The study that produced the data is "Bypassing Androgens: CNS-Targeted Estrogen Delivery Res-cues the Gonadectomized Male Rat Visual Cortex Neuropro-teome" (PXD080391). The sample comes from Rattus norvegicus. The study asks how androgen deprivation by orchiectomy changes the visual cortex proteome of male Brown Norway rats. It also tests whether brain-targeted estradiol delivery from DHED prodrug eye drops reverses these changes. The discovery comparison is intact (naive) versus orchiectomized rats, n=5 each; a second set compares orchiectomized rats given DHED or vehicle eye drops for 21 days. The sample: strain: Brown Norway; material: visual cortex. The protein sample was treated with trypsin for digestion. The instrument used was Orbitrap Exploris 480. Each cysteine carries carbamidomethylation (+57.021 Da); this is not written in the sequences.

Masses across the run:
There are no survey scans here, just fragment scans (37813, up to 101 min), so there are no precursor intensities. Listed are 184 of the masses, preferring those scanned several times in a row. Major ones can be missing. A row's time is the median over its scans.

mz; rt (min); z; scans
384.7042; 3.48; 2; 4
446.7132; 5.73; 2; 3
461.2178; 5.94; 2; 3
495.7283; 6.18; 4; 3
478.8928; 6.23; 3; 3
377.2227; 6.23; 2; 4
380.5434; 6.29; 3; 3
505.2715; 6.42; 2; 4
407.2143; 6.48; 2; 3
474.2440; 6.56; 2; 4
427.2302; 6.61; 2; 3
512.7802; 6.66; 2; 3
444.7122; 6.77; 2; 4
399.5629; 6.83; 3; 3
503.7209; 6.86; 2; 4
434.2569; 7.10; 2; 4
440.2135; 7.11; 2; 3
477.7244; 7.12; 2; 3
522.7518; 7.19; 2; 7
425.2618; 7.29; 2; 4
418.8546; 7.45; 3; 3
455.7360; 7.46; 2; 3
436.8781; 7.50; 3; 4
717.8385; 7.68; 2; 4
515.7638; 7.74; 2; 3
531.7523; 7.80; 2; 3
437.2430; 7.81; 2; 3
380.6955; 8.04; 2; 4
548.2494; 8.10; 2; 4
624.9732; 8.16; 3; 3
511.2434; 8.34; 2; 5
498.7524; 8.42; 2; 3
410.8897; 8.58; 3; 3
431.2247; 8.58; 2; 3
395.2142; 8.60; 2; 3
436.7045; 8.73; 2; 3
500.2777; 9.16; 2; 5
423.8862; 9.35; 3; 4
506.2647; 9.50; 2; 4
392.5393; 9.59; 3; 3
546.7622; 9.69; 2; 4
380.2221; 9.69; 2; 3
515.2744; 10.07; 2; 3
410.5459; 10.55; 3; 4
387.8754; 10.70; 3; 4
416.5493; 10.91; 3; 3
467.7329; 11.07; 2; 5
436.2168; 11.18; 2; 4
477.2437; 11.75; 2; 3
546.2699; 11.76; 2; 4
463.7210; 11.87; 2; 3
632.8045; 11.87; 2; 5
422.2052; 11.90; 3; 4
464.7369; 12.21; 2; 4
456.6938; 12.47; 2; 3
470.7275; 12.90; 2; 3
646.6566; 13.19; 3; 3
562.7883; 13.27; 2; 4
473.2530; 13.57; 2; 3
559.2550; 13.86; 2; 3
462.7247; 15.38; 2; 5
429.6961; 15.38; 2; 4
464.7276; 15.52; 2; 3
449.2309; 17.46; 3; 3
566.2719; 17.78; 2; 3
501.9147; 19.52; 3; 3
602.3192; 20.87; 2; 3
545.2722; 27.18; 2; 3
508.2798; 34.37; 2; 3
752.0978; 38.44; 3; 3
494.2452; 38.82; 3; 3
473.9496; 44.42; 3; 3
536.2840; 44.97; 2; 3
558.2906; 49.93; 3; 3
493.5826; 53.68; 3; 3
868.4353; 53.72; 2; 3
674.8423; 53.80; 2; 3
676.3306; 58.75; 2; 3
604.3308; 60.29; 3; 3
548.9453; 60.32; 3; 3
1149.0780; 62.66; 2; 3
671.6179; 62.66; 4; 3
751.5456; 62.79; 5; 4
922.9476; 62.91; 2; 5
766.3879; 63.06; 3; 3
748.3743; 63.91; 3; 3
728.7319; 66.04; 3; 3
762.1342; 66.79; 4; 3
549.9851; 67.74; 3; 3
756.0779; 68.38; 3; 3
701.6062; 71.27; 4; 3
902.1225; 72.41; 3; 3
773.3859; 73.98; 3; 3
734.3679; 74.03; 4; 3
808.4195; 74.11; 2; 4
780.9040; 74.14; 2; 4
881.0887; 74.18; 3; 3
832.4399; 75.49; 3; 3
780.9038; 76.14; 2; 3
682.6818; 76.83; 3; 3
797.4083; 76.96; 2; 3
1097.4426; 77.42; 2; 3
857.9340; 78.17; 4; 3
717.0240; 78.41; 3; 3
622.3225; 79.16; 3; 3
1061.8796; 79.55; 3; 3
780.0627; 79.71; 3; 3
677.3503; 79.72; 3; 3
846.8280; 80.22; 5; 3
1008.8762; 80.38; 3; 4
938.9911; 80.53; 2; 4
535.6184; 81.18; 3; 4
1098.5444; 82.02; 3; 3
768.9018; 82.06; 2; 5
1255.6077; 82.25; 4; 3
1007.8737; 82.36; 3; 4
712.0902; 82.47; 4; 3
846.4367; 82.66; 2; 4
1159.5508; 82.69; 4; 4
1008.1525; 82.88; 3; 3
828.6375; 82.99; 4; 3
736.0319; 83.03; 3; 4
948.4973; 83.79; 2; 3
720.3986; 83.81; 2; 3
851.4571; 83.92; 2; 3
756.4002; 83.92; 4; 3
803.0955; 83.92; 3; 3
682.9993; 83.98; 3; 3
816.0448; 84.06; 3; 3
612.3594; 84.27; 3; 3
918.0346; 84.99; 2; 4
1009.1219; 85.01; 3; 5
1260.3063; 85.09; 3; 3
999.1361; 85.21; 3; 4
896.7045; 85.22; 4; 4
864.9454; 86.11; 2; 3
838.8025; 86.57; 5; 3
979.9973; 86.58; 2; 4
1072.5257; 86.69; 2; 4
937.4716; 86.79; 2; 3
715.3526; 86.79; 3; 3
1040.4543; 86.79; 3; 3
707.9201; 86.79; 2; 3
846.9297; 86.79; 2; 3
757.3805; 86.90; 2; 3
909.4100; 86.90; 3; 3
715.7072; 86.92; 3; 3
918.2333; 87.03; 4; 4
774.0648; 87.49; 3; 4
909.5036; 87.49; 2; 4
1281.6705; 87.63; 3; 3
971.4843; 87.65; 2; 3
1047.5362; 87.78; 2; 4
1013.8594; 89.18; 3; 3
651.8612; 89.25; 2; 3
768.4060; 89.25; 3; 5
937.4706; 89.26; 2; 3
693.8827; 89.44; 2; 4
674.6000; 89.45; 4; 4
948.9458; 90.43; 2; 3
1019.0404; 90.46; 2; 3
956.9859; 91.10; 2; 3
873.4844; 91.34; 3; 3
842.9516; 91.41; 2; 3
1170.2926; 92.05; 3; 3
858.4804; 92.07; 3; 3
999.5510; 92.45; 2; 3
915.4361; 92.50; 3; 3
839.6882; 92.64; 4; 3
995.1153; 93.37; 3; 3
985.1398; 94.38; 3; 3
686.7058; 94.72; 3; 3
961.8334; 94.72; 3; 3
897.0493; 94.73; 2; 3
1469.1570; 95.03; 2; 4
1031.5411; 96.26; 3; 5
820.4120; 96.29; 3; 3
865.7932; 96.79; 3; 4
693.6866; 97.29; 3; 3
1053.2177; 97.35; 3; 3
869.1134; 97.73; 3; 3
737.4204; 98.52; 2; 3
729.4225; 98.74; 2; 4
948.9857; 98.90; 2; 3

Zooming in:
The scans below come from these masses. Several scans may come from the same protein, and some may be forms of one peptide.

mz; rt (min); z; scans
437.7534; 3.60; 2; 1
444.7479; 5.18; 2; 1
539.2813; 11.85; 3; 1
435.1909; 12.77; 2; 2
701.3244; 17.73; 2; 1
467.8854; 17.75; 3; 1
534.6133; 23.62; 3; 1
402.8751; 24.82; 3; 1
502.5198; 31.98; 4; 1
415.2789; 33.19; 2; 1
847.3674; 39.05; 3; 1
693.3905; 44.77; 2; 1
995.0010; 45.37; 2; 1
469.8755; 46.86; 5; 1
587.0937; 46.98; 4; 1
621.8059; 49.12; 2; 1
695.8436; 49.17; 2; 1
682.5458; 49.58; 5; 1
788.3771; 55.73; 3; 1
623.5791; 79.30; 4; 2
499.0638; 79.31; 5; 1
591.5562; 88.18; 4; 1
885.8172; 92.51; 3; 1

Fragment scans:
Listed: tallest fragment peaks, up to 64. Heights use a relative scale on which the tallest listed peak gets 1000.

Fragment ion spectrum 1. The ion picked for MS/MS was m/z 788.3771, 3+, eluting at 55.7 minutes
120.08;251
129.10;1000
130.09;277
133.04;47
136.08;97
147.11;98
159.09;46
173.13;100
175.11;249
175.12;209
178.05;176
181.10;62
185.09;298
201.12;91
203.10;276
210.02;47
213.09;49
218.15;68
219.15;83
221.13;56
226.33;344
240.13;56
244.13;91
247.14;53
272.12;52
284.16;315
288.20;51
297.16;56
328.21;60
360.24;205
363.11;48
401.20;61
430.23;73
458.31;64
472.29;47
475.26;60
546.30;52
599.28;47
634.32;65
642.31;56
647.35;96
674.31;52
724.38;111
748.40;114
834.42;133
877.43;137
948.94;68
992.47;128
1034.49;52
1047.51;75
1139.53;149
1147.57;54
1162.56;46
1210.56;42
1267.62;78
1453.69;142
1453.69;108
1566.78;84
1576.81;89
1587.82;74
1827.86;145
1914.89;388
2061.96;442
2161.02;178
Fragment assignments: y1 +K = 147.11; y3 +GR = 360.24; y4 +D = 475.26; y5 +A = 546.30; y6 +T = 647.35; y7 +T = 748.40; y8 +E = 877.43; y9 +D = 992.47; y10 +F = 1139.53; y11 +K = 1267.62; y11++ = 634.32; y13 +GE = 1453.69; y14 +L = 1566.78; y15++ +T = 834.42; y16 +C = 1827.86; y17 +S = 1914.89; y18 +F = 2061.96; y19 +V = 2161.02; b2 +TT = 203.10; y1-H2O = 129.10; y1-NH3 = 130.09; y17-H2O++ = 948.94; b2-H2O = 185.09; b3-H2O = 284.16; a2 = 175.11; int(TV-CO) = 173.13; int(TV) = 201.12; int(VF-CO) = 219.15; int(VF) = 247.14; int(TLGE) = 401.20; Imm-F = 120.08; Imm-C(cam) = 133.04
Likeliest peptide: TTVFSCTLGEKFDETTADGRK
Reliability: near certain, 99%
From: Fatty acid-binding protein 5 (Fabp5, P55053)

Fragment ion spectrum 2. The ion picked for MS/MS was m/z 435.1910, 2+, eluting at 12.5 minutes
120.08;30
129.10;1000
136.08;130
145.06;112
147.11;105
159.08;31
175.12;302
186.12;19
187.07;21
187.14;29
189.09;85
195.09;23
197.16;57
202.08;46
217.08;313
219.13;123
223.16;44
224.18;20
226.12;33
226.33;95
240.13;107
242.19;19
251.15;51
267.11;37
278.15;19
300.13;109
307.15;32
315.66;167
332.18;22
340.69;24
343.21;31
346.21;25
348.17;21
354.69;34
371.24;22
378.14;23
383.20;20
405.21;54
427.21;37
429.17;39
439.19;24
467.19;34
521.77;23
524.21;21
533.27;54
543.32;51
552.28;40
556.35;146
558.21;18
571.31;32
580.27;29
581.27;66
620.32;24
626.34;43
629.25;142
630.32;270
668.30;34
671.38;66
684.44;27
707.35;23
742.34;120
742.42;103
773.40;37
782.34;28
Fragment assignments: y1 +R = 175.12; y5 = 581.27; y6 +S = 668.30; y8 +GG = 782.34; b2 +SG = 145.06; b3 +G = 202.08; Imm-Y = 136.08
Likeliest peptide: SGGSYGADR
Reliability: very likely, 90%
From: TATA-box binding protein associated factor 15 (Taf15, B2RYG5)

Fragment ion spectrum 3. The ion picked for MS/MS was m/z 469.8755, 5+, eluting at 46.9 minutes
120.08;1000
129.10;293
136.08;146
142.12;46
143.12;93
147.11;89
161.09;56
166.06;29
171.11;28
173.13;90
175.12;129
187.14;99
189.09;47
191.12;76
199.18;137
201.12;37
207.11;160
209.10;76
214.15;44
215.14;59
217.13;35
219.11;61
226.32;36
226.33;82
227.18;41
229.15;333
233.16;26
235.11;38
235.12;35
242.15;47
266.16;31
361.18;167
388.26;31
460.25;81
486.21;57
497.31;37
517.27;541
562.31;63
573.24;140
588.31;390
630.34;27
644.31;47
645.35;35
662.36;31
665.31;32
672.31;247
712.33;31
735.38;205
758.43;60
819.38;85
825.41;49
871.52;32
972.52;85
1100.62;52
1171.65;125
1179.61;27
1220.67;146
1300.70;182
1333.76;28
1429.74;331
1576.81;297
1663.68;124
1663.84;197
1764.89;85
Fragment assignments: y1 +K = 147.11; y4 +GAI = 388.26; y10++ = 562.31; y11 +P = 1220.67; y12 +L = 1333.76; b2 +LL = 227.18; y1-H2O = 129.10; a2 = 199.18; int(GAI) = 242.15; Imm-F = 120.08; Imm-Y = 136.08
Likeliest peptide: LLHKYPFILPHQQVDKGAIK
Reliability: very likely, 90%
From: Malignant T-cell-amplified sequence 1 (Mcts1, Q4G009)
Probably co-isolated: ITSFEEAKGLDRINER [z=4] - y1 = 175.12; b2 = 215.14; y8 = 972.52; y9 = 1100.62; y10 = 1171.65; y11 = 1300.70; y12 = 1429.74; y13 = 1576.81; y14 = 1663.84; y15 = 1764.89

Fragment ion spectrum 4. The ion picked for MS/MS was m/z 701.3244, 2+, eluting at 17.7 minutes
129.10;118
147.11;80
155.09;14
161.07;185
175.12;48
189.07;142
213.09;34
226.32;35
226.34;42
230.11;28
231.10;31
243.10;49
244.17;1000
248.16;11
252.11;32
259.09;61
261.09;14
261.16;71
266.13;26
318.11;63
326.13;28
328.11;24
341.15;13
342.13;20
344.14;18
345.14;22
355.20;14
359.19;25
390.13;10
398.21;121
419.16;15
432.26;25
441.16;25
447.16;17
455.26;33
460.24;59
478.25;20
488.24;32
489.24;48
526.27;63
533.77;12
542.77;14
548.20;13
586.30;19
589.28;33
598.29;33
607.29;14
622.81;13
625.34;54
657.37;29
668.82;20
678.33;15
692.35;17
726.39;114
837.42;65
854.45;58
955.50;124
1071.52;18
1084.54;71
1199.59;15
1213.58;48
Fragment assignments: y1 +K = 147.11; y2 +N = 261.16; y3 +H = 398.21; y4 +Q = 526.27; y5 +V = 625.34; y6 +T = 726.39; y7 +Q = 854.45; y8 +T = 955.50; y8++ = 478.25; y9 +E = 1084.54; y9++ = 542.77; y10 +E = 1213.58; y10++ = 607.29; b2 +GM = 189.07; b3 +E = 318.11; b4 +E = 447.16; b5 +T = 548.20; y1-H2O = 129.10; y7-NH3 = 837.42; y9-H2O++ = 533.77; y10-H2O++ = 598.29; a2 = 161.07; a4 = 419.16; int(MEE) = 390.13
Likeliest peptide: GMEETQTVQHNK
Reliability: near certain, 99%
From: VPS37B subunit of ESCRT-I (Vps37b, D3ZU64)

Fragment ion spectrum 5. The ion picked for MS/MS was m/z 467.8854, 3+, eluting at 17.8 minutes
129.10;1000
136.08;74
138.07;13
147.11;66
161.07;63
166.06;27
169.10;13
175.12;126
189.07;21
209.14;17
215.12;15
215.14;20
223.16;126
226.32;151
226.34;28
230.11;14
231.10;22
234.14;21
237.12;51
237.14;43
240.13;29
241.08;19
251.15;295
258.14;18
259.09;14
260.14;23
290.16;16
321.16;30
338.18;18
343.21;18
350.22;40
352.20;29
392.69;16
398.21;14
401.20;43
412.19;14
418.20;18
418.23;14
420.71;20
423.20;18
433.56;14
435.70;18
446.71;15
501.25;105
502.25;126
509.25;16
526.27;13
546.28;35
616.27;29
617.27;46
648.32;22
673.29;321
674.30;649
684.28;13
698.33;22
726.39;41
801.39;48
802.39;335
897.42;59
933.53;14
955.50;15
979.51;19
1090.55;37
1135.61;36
Same neutral mass as scan 4, at another charge and at about the same time. The peaks in common include scan 4's b2, y1, y3, y4, y6 and y8.
Fragment assignments: y1 +K = 147.11; y3 +HN = 398.21; y4 +Q = 526.27; y6 +TV = 726.39; y8 +TQ = 955.50; b2 +GM = 189.07; y1-H2O = 129.10; y4-NH3 = 509.25; a2 = 161.07
Likeliest peptide: GMEETQTVQHNK
Reliability: very likely, 90%
From: VPS37B subunit of ESCRT-I (Vps37b, D3ZU64)
Probably co-isolated: MKGDYYR [z=2] - y1 = 175.12; b2 = 260.14; y2 = 338.18; y3 = 501.25; y4 = 616.27; y5 = 673.29; y6 = 801.39

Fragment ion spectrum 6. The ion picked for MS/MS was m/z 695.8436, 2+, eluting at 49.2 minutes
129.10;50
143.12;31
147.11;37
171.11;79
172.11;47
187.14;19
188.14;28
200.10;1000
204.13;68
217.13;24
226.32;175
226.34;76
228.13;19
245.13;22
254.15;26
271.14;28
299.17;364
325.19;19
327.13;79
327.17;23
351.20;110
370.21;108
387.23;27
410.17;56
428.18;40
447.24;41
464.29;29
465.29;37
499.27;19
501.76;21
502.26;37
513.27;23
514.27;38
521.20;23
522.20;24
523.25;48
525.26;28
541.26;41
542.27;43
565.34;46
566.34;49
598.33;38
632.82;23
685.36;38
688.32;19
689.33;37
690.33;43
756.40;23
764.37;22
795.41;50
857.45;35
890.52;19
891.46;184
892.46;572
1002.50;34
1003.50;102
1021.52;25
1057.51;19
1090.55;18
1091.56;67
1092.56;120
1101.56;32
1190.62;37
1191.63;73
Fragment assignments: y6 = 598.33; y7 +S = 685.36; y8 +A = 756.40; y9 +T = 857.45; y11 +PF = 1101.56
Likeliest peptide: SAMPFTASPAPGTR
Reliability: very likely, 90%
From: PDZ and LIM domain protein 1 (Pdlim1, P52944)

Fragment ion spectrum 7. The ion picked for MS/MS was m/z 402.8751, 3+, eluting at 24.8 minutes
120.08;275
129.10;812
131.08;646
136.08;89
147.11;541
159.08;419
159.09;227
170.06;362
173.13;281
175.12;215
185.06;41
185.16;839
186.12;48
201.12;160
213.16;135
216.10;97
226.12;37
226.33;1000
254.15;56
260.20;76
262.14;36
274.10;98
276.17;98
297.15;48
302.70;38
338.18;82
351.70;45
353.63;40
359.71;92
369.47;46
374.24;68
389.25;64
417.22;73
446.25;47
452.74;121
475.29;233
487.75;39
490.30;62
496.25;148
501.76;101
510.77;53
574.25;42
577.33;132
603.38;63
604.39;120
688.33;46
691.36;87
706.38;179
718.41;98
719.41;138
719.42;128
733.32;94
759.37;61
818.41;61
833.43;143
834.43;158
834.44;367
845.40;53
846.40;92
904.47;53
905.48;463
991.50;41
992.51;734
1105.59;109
Fragment assignments: y1 +R = 175.12; y2 +T = 276.17; y3 +I = 389.25; y4 +T = 490.30; y5 +S = 577.33; y6 +E = 706.38; y8++ +GK = 446.25; y9++ +E = 510.77; y3-H2O++ = 186.12; y9-H2O++ = 501.76; Imm-W = 159.09
Likeliest peptide: WEGKESTITR
Reliability: very likely, 90%
From: Fatty acid-binding protein 5 (Fabp5, P55053)
Probably co-isolated: VLSADDKTNIK [z=3] - y1 = 147.11; b2 = 213.16; y2 = 260.20; y3 = 374.24; y4 = 475.29; y5 = 603.38; y6 = 718.41; y7 = 833.43; y8 = 904.47

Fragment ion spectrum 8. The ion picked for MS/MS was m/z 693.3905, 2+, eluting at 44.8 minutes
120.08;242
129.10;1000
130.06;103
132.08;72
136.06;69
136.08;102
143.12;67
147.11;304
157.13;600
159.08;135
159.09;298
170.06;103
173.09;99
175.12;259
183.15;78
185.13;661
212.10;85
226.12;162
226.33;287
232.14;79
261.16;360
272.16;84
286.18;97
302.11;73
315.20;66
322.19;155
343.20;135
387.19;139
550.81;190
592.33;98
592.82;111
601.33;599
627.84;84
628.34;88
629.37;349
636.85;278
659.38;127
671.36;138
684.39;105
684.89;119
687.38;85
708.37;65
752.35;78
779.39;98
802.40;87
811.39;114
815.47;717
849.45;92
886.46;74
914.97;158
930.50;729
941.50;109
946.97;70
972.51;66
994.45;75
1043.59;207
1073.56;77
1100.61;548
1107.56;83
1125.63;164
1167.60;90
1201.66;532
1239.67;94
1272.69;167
Fragment assignments: y1 +K = 147.11; y2 +N = 261.16; y5 +RIE = 659.38; y7 +GV = 815.47; y8 +D = 930.50; y9 +L = 1043.59; y10 +G = 1100.61; y10++ = 550.81; y11 +T = 1201.66; y11++ = 601.33; y12 +A = 1272.69; y12++ = 636.85; b2 +LA = 185.13; b3 +T = 286.18; b4 +G = 343.20; b11 = 1125.63; b12 +N = 1239.67; y1-H2O = 129.10; y11-H2O++ = 592.33; y12-H2O++ = 627.84; a2 = 157.13; a4 = 315.20; parent-H2O++ = 684.39; int(TG) = 159.08; int(AT) = 173.09; int(TGL) = 272.16; int(TGLD) = 387.19; y11-H2O++ iso1 = 592.82; y12-H2O++ iso1 = 628.34; parent-H2O++ iso1 = 684.89
Likeliest peptide: LATGLDGVRIENK
Reliability: near certain, 99%
From: Opioid-binding protein/cell adhesion molecule (Opcml, P32736)

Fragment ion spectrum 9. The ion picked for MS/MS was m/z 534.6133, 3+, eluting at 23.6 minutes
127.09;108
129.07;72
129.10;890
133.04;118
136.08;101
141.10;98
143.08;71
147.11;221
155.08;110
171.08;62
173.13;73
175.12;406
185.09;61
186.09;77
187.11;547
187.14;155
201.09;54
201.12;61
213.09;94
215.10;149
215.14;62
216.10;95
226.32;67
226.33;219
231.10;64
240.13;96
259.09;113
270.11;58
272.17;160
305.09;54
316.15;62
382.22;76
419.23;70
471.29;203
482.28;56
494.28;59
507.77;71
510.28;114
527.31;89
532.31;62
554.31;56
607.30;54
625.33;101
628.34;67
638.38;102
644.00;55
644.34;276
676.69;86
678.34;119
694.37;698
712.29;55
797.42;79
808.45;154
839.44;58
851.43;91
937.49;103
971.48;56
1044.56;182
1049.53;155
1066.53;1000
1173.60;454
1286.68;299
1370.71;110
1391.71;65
Fragment assignments: y1 +R = 175.12; y2 +P = 272.17; y9 = 1044.56; y10 +E = 1173.60; y11 +L = 1286.68; y12++ +T = 694.37; b2 +DV = 215.10; b3 +T = 316.15; y12-NH3 = 1370.71; a2 = 187.11
Likeliest peptide: DVTLEASRENSKPR
Reliability: very likely, 90%
From: Serine/threonine-protein phosphatase 2A 55 kDa regulatory subunit B delta isoform (Ppp2r2d, P56932) (or a close relative)

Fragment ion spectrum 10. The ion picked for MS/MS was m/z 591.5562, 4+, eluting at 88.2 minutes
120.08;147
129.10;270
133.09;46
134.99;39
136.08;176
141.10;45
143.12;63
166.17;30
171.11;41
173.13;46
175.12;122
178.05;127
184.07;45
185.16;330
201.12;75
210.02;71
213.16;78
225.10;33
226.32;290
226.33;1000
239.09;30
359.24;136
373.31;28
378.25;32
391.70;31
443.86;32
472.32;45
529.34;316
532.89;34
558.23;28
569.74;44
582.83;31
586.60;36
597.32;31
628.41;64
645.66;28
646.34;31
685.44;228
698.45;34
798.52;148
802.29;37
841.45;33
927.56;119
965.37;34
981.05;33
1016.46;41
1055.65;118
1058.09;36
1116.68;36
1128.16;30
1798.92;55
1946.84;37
Fragment assignments: y1 +R = 175.12; y3 +AL = 359.24; y4 +L = 472.32; y5 +G = 529.34; y6 +V = 628.41; y7 +G = 685.44; y8 +L = 798.52; y9 +E = 927.56; y10 +K = 1055.65; y17+++ = 645.66; b2 +LV = 213.16; a2 = 185.16; int(LG-CO) = 143.12; int(LG) = 171.11; int(SH) = 225.10; Imm-F = 120.08; Imm-Y = 136.08
Likeliest peptide: LVESHGFEDYMKELGVGLALR
Reliability: near certain, 99%
From: Fatty acid-binding protein 5 (Fabp5, P55053)

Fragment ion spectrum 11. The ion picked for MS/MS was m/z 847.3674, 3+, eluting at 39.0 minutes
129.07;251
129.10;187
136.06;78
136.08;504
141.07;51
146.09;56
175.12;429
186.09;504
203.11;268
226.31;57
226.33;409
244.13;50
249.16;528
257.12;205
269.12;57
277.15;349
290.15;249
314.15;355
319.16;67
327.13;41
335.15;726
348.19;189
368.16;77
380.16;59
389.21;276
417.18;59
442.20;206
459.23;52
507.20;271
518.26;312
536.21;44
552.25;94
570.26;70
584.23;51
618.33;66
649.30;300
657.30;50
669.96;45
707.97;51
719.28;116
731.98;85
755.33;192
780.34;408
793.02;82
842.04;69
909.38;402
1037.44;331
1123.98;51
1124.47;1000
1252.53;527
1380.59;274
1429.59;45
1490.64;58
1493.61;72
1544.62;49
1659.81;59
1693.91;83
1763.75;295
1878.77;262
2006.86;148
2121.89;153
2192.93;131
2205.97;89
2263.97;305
Fragment assignments: none made
Likeliest peptide: none found
Part of the spectrum fits: GAGQQQSQEMMEVDR [z=2] - b2 = 129.07; y1 = 175.12; b3 = 186.09; y2 = 290.15; b4 = 314.15; y3 = 389.21; b5 = 442.20; y4 = 518.26; b6 = 570.26; y5 = 649.30; b7 = 657.30; y6 = 780.34; y7 = 909.38; y8 = 1037.44; y9 = 1124.47; y10 = 1252.53; y11 = 1380.59

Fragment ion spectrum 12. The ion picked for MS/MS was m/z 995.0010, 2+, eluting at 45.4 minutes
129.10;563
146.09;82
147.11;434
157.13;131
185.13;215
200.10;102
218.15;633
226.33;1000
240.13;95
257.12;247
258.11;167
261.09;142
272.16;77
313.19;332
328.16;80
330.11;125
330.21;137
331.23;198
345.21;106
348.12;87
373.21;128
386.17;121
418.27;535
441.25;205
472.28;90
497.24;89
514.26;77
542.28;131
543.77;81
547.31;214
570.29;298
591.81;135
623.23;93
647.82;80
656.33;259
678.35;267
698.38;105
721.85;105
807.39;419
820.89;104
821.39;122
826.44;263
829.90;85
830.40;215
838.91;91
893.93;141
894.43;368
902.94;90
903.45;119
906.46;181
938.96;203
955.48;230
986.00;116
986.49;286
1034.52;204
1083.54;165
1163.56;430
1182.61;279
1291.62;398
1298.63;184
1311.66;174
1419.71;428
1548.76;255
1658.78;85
Fragment assignments: y1 +K = 147.11; y2 +A = 218.15; y3 +L = 331.23; y4 +S = 418.27; y5 +E = 547.31; y6 +M = 678.35; y7 +E = 807.39; y8 +V = 906.46; y9 +Q = 1034.52; y10 +E = 1163.56; y11 +Q = 1291.62; y12 +K = 1419.71; y13 +E = 1548.76; y14++ +Q = 838.91; y15++ +Q = 902.94; b2 +LA = 185.13; b3 +Q = 313.19; b4 +Q = 441.25; b5 +E = 570.29; b6 +K = 698.38; b7 +Q = 826.44; b8 +E = 955.48; b9 +Q = 1083.54; b9++ = 542.28; b10 +V = 1182.61; b10++ = 591.81; b11 +E = 1311.66; b11++ = 656.33; b12++ +M = 721.85; b14 +ES = 1658.78; y1-H2O = 129.10; y14-NH3++ = 830.40; y15-H2O++ = 893.93; y15-NH3++ = 894.43; b11-NH3++ = 647.82; b14-H2O++ = 820.89; a2 = 157.13; parent-H2O++ = 986.00; parent-NH3++ = 986.49; int(AQ) = 200.10; int(QQ) = 257.12; int(QE) = 258.11; int(EM) = 261.09; int(SLA) = 272.16; int(AQQ) = 328.16; int(MES-H2O) = 330.11; int(MES) = 348.12; int(QQE) = 386.17; int(QQEK) = 514.26; b14-H2O++ iso1 = 821.39; y15++ iso1 = 903.45
Likeliest peptide: LAQQEKQEQVEMESLAK
Reliability: near certain, 99%
From: MICOS complex subunit MIC60 (Immt, A0A8I6A9C1)

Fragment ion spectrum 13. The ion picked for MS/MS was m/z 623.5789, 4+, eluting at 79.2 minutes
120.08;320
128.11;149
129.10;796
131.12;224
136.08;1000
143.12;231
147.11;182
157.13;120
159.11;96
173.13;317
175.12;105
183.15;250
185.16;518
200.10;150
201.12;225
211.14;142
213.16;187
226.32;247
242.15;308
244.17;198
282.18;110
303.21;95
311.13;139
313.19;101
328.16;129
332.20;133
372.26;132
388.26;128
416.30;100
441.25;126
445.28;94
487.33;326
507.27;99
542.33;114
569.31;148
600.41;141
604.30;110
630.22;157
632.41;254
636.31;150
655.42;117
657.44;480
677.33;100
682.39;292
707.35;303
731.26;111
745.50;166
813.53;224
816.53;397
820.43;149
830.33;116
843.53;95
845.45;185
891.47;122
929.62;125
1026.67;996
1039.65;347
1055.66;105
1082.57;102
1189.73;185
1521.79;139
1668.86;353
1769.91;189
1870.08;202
Relative to scan 10, this peptide measures about 128.09 Da heavier. Recurring here: that scan's b2. Moved by the same mass: that scan's y1 to 303.21 (y2 here), y3 to 487.33 (y4 here), y5 to 657.44 (y6 here), y7 to 813.53 (y8 here), y9 to 1055.66 (y10 here).
Fragment assignments: y1 +K = 147.11; y2 +R = 303.21; y3 +L = 416.30; y4 +A = 487.33; y6 +GL = 657.44; y8 +GV = 813.53; y10 +EL = 1055.66; b2 +LV = 213.16; y1-H2O = 129.10; a2 = 185.16; Imm-F = 120.08; Imm-Y = 136.08
Likeliest peptide: LVESHGFEDYMKELGVGLALRK
Reliability: very likely, 90%
From: Fatty acid-binding protein 5 (Fabp5, P55053)
Probably co-isolated: LQQAQLYPIAIFIKPK [z=3] - b2 = 242.15; y2 = 244.17; y3 = 372.26; b4 = 441.25; b5 = 569.31; y5 = 632.41; b6 = 682.39; y6 = 745.50; y7 = 816.53; b7 = 845.45; y8 = 929.62; y9 = 1026.67; y10 = 1189.73

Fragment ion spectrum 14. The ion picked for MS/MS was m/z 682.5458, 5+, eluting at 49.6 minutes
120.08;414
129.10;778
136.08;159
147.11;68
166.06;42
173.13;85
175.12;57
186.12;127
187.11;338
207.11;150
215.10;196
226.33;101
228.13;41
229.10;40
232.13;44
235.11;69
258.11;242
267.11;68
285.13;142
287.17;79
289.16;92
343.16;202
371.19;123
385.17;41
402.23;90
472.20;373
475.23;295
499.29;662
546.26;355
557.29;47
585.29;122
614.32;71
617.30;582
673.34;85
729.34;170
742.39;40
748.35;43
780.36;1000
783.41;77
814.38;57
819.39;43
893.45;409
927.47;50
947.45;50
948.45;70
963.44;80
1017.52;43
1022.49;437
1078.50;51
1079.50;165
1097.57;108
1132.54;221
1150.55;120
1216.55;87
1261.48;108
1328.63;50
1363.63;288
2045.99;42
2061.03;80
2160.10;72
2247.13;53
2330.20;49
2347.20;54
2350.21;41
Fragment assignments: y1 +K = 147.11; y4 +PSA = 402.23; y5 +P = 499.29; y6 +D = 614.32; y7 +D = 729.34; y9 +SF = 963.44; y13 = 1363.63; b3 +TGK = 287.17; b7 = 742.39; b22 = 2347.20; y1-H2O = 129.10; b12-NH3++ = 673.34; int(GEA) = 258.11; Imm-F = 120.08; Imm-Y = 136.08
Likeliest peptide: TGKPMINLYTDKDTGKPKGEATVSFDDPPSAK
Reliability: very likely, 90%
From: TATA-box binding protein associated factor 15 (Taf15, B2RYG5)
Probably co-isolated: DVQELYAAGENR [z=2] - y1 = 175.12; b2 = 215.10; y2 = 289.16; b3 = 343.16; b4 = 472.20; y4 = 475.23; y5 = 546.26; b5 = 585.29; y6 = 617.30; b6 = 748.35; y7 = 780.36; b7 = 819.39; y8 = 893.45; b9 = 947.45; y9 = 1022.49; y10 = 1150.55

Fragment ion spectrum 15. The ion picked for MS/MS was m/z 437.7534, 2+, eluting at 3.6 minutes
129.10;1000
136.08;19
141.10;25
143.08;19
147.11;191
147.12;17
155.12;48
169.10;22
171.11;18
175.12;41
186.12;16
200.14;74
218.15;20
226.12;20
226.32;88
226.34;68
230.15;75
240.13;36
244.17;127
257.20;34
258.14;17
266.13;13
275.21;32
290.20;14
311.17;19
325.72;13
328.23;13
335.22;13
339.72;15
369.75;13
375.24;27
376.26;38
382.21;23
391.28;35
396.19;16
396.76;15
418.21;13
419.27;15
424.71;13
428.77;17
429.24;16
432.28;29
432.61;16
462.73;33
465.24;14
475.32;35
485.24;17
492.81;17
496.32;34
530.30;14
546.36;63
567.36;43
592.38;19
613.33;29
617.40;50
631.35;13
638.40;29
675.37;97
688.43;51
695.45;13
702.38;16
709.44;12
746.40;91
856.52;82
Fragment assignments: y1 +K = 147.11; y2 +P = 244.17; y7 = 675.37; y8 +A = 746.40; b2 +KA = 200.14; b6 = 530.30; b7 +T = 631.35; y1-H2O = 129.10; b7-H2O = 613.33; parent-NH3++ = 429.24
Likeliest peptide: KATGTATPK
Reliability: near certain, 99%
From: Histone H1.4 (H1-4, P15865)

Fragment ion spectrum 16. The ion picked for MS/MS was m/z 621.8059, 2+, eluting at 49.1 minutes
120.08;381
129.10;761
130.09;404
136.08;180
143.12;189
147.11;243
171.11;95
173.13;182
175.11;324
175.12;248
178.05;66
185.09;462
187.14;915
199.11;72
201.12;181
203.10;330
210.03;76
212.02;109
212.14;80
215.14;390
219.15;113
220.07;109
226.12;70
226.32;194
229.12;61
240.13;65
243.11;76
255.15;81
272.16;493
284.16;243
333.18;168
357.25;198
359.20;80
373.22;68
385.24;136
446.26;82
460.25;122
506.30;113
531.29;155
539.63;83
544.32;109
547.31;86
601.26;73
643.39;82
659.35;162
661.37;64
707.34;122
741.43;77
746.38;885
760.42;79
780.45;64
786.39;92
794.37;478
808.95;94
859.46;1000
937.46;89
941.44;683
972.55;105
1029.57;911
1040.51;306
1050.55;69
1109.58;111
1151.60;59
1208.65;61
Compared with scan 1, this peptide measures about 1120.51 Da lighter. The peaks in common include scan 1's b2 and y1. Moved by the same mass: scan 1's y13 to 333.18 (y3 here), y14 to 446.26 (y4 here), y16 to 707.34 (y6 here), y17 to 794.37 (y7 here), y18 to 941.44 (y8 here).
Fragment assignments: y1 +K = 147.11; y3 +GE = 333.18; y4 +L = 446.26; y5 +T = 547.31; y6 +C = 707.34; y7 +S = 794.37; y8 +F = 941.44; y9 +V = 1040.51; b2 +TT = 203.10; y1-H2O = 129.10; y1-NH3 = 130.09; b2-H2O = 185.09; b3-H2O = 284.16; a2 = 175.11; Imm-F = 120.08
Likeliest peptide: TTVFSCTLGEK
Reliability: near certain, 99%
From: Fatty acid-binding protein 5 (Fabp5, P55053)
Probably co-isolated: TLGIISQASTPR [z=2] - y1 = 175.12; b2 = 215.14; b3 = 272.16; y3 = 373.22; b4 = 385.24; y4 = 460.25; y5 = 531.29; y6 = 659.35; y7 = 746.38; y8 = 859.46; y9 = 972.55; y10 = 1029.57

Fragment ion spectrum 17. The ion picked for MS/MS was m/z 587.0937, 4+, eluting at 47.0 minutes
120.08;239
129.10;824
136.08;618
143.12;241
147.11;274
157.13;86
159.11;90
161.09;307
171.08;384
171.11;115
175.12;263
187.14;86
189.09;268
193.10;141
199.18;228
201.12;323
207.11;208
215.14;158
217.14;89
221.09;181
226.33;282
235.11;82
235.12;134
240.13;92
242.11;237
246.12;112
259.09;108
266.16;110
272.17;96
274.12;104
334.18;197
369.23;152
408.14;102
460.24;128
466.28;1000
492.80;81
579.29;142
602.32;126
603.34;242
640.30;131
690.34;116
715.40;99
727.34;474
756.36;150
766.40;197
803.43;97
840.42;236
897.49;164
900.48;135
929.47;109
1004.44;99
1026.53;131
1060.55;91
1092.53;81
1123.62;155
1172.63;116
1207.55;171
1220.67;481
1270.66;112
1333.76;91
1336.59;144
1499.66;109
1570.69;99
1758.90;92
Same neutral mass as scan 3, in a different charge state and at about the same time. The peaks in common include that scan's y1, y11 and y12.
Fragment assignments: y1 +K = 147.11; y10 = 1123.62; y11 +P = 1220.67; y12 +L = 1333.76; y1-H2O = 129.10; y13-NH3++ = 715.40; a2 = 199.18; Imm-F = 120.08; Imm-Y = 136.08
Likeliest peptide: LLHKYPFILPHQQVDKGAIK
Reliability: toss-up, 60%
From: Malignant T-cell-amplified sequence 1 (Mcts1, Q4G009), if the peptide is right
Probably co-isolated: STAYEDYYYHPPPR [z=3] - y1 = 175.12; b2 = 189.09; y2 = 272.17; y3 = 369.23; y4 = 466.28; y5 = 603.34; y6 = 766.40; y7 = 929.47; y8 = 1092.53; y9 = 1207.55; y10 = 1336.59; y11 = 1499.66; y12 = 1570.69

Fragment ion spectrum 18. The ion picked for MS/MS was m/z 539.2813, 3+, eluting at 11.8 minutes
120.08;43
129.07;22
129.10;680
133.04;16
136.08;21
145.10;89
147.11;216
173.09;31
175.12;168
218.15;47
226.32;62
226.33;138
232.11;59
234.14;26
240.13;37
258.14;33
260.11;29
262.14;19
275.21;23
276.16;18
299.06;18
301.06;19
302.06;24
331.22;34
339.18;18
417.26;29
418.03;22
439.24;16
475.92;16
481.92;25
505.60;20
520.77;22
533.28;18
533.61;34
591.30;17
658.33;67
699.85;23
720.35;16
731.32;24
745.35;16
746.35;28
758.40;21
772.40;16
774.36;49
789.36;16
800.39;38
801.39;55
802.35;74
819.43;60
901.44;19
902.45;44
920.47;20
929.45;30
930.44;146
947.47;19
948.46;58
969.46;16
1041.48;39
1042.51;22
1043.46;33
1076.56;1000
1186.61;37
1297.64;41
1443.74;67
Fragment assignments: y1 +K = 147.11; y2 +A = 218.15; y10 = 1186.61; y11++ +E = 658.33; y12 +K = 1443.74; y12+++ = 481.92; y13+++ +A = 505.60; b2 +TA = 173.09; b12++ = 699.85; y1-H2O = 129.10; y9-NH3++ = 520.77; y11-H2O = 1297.64; a2 = 145.10; parent-H2O+++ = 533.28; parent-NH3+++ = 533.61
Likeliest peptide: TAKEEAERPEKEAK
Reliability: very likely, 90%
From: Glucosidase 2 subunit beta (Prkcsh, F7EM53)

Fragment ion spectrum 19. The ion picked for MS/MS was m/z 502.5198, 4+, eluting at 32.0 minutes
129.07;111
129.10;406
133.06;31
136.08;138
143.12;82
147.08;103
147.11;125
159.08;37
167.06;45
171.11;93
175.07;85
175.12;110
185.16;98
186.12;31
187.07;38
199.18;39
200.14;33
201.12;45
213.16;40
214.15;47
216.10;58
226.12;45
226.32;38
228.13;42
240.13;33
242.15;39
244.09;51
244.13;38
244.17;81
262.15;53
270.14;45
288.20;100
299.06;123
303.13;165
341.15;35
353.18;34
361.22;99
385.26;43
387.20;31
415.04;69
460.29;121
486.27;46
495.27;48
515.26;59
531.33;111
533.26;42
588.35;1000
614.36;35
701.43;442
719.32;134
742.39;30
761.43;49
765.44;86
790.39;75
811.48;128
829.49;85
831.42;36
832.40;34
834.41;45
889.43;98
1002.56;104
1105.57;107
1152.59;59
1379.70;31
Fragment assignments: y1 +K = 147.11; y2 +P = 244.17; y9++ = 495.27; y10 +Y = 1152.59; b2 +TG = 159.08; b5 +KPM = 515.26; b7 +IN = 742.39; y1-H2O = 129.10; y9-H2O++ = 486.27; b3-NH3 = 270.14; Imm-Y = 136.08
Likeliest peptide: TGKPMINLYTDKDTGKPK
Reliability: very likely, 90%
From: TATA-box binding protein associated factor 15 (Taf15, B2RYG5)
Probably co-isolated: SSQIGAVVSR [z=2] - b2 = 175.07; y1 = 175.12; y2 = 262.15; b3 = 303.13; y3 = 361.22; y4 = 460.29; y5 = 531.33; y6 = 588.35; y7 = 701.43; y8 = 829.49

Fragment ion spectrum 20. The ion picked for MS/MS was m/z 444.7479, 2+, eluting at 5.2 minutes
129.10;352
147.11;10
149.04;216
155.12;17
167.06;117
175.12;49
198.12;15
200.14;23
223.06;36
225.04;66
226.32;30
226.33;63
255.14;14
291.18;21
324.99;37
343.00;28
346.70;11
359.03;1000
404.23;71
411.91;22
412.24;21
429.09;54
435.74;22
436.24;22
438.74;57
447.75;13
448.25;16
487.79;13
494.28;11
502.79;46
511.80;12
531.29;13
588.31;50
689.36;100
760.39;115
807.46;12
Fragment assignments: y1 +R = 175.12; y5 = 531.29; y6 +G = 588.31; y7 +T = 689.36; y8 +A = 760.39; b2 +KA = 200.14; y2-NH3 = 255.14; parent-H2O++ = 435.74; parent-NH3++ = 436.24
Likeliest peptide: KATGSATPR
Reliability: very likely, 90%
From: a variant or close relative of Histone H1.4 (H1-4, P15865)

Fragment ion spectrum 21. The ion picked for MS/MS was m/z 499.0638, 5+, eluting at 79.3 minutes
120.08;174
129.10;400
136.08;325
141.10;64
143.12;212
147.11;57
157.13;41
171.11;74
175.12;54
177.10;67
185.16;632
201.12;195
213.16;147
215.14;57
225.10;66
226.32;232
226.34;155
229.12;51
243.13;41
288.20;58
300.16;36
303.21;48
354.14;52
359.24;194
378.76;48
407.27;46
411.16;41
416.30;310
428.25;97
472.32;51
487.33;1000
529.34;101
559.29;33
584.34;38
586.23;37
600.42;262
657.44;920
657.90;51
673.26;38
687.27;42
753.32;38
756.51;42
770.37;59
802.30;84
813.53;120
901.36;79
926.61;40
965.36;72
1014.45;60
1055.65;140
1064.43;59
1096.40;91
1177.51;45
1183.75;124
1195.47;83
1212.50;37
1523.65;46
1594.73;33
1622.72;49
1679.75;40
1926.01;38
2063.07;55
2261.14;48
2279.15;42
Same neutral mass as scan 13, in a different charge state and at about the same time. Recurring here: that scan's b2, y1, y2, y3, y4, y6, y8 and y10.
Fragment assignments: y1 +K = 147.11; y2 +R = 303.21; y3 +L = 416.30; y4 +A = 487.33; y5 +L = 600.42; y6 +G = 657.44; y7 +V = 756.51; y7++ = 378.76; y8 +G = 813.53; y8++ = 407.27; y9 +L = 926.61; y10 +E = 1055.65; y11 +K = 1183.75; y12++ +M = 657.90; y17 = 1926.01; y18 +H = 2063.07; y20 +ES = 2279.15; b2 +LV = 213.16; b7 = 770.37; b9 +ED = 1014.45; b10 +Y = 1177.51; y1-H2O = 129.10; y20-H2O = 2261.14; a2 = 185.16; int(LG-CO) = 143.12; int(LG) = 171.11; int(VE-CO) = 201.12; int(EL-CO) = 215.14; int(SH) = 225.10; int(VE) = 229.12; int(EL) = 243.13; int(ELG) = 300.16; int(ESH) = 354.14; int(ESHG) = 411.16; int(KELG) = 428.25; Imm-F = 120.08; Imm-Y = 136.08
Likeliest peptide: LVESHGFEDYMKELGVGLALRK
Reliability: near certain, 99%
From: Fatty acid-binding protein 5 (Fabp5, P55053)

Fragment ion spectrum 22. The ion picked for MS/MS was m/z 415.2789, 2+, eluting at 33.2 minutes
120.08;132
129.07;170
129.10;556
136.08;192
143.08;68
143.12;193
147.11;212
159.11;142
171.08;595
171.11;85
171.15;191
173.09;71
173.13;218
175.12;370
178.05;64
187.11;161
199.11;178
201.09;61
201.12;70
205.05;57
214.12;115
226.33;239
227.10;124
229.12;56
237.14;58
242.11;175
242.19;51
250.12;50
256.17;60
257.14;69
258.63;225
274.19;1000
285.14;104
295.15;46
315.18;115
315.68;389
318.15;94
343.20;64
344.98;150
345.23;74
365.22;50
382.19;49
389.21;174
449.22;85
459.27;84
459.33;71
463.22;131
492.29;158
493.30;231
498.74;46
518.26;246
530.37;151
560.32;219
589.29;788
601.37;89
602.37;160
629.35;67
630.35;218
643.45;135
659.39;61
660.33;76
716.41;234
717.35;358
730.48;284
Fragment assignments: y1 +K = 147.11; y4 +ALK = 459.33; y5 +A = 530.37; y6 +L = 643.45; y7 +S = 730.48; b2 +VS = 187.11; y1-H2O = 129.10; a2 = 159.11
Likeliest peptide: VSLAALKK
Reliability: very likely, 90%
From: Histone H1.4 (H1-4, P15865) (or a close relative)

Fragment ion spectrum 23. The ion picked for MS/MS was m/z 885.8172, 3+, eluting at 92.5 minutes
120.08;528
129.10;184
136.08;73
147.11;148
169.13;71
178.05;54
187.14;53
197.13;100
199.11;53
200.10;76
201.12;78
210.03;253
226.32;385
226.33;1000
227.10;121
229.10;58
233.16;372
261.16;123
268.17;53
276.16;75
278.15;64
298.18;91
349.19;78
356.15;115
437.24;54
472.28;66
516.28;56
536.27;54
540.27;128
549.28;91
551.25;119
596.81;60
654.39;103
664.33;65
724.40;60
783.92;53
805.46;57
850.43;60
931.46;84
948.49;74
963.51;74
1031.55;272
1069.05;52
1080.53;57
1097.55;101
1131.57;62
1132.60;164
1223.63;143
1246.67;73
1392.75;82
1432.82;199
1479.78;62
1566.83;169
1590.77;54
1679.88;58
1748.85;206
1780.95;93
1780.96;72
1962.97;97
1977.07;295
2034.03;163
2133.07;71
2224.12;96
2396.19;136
Fragment assignments: y6 = 654.39; y14 = 1432.82; b2 +VP = 197.13; b9 = 850.43; b10 +L = 963.51; b12 +PY = 1223.63; a2 = 169.13; a3 = 298.18; Imm-Y = 136.08
Likeliest peptide: VPEPSPATALPYPPLEATGLPSVVPR
Reliability: toss-up, 60%
From: VPS37B subunit of ESCRT-I (Vps37b, D3ZU64), if the peptide is right

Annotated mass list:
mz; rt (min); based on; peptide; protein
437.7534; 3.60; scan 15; KATGTATPK; H1-4
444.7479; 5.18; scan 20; KATGSATPR; a variant or close relative of H1-4
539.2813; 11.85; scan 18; TAKEEAERPEKEAK; Prkcsh
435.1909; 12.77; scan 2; SGGSYGADR; Taf15
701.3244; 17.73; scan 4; GMEETQTVQHNK; Vps37b
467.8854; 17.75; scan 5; GMEETQTVQHNK; Vps37b
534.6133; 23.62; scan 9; DVTLEASRENSKPR; Ppp2r2d (or a close relative)
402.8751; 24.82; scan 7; WEGKESTITR; Fabp5
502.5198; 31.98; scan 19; TGKPMINLYTDKDTGKPK; Taf15
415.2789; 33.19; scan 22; VSLAALKK; H1-4 (or a close relative)
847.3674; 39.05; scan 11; unassigned; -
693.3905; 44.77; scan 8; LATGLDGVRIENK; Opcml
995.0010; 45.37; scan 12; LAQQEKQEQVEMESLAK; Immt
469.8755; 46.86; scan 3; LLHKYPFILPHQQVDKGAIK; Mcts1
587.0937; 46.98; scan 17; LLHKYPFILPHQQVDKGAIK (uncertain); Mcts1, if the peptide is right
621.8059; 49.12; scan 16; TTVFSCTLGEK; Fabp5
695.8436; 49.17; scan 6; SAMPFTASPAPGTR; Pdlim1
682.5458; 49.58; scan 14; TGKPMINLYTDKDTGKPKGEATVSFDDPPSAK; Taf15
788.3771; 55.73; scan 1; TTVFSCTLGEKFDETTADGRK; Fabp5
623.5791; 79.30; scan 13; LVESHGFEDYMKELGVGLALRK; Fabp5
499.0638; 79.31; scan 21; LVESHGFEDYMKELGVGLALRK; Fabp5
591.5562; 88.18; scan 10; LVESHGFEDYMKELGVGLALR; Fabp5
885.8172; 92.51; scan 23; VPEPSPATALPYPPLEATGLPSVVPR (uncertain); Vps37b, if the peptide is right

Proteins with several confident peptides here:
- Scans 1, 7, 10, 13, 16 and 21: 5 peptides of Fatty acid-binding protein 5 (Fabp5, P55053). These scans cover residues 13-34, 62-82 and 100-109 of its 135 residues.
- Scans 2, 14 and 19: 3 peptides of TATA-box binding protein associated factor 15 (Taf15, B2RYG5). These scans cover residues 264-295 and 430-438 of its 572 residues.
- Scans 15, 20 and 22: 3 peptides of Histone H1.4 (H1-4, P15865) or of its close relatives.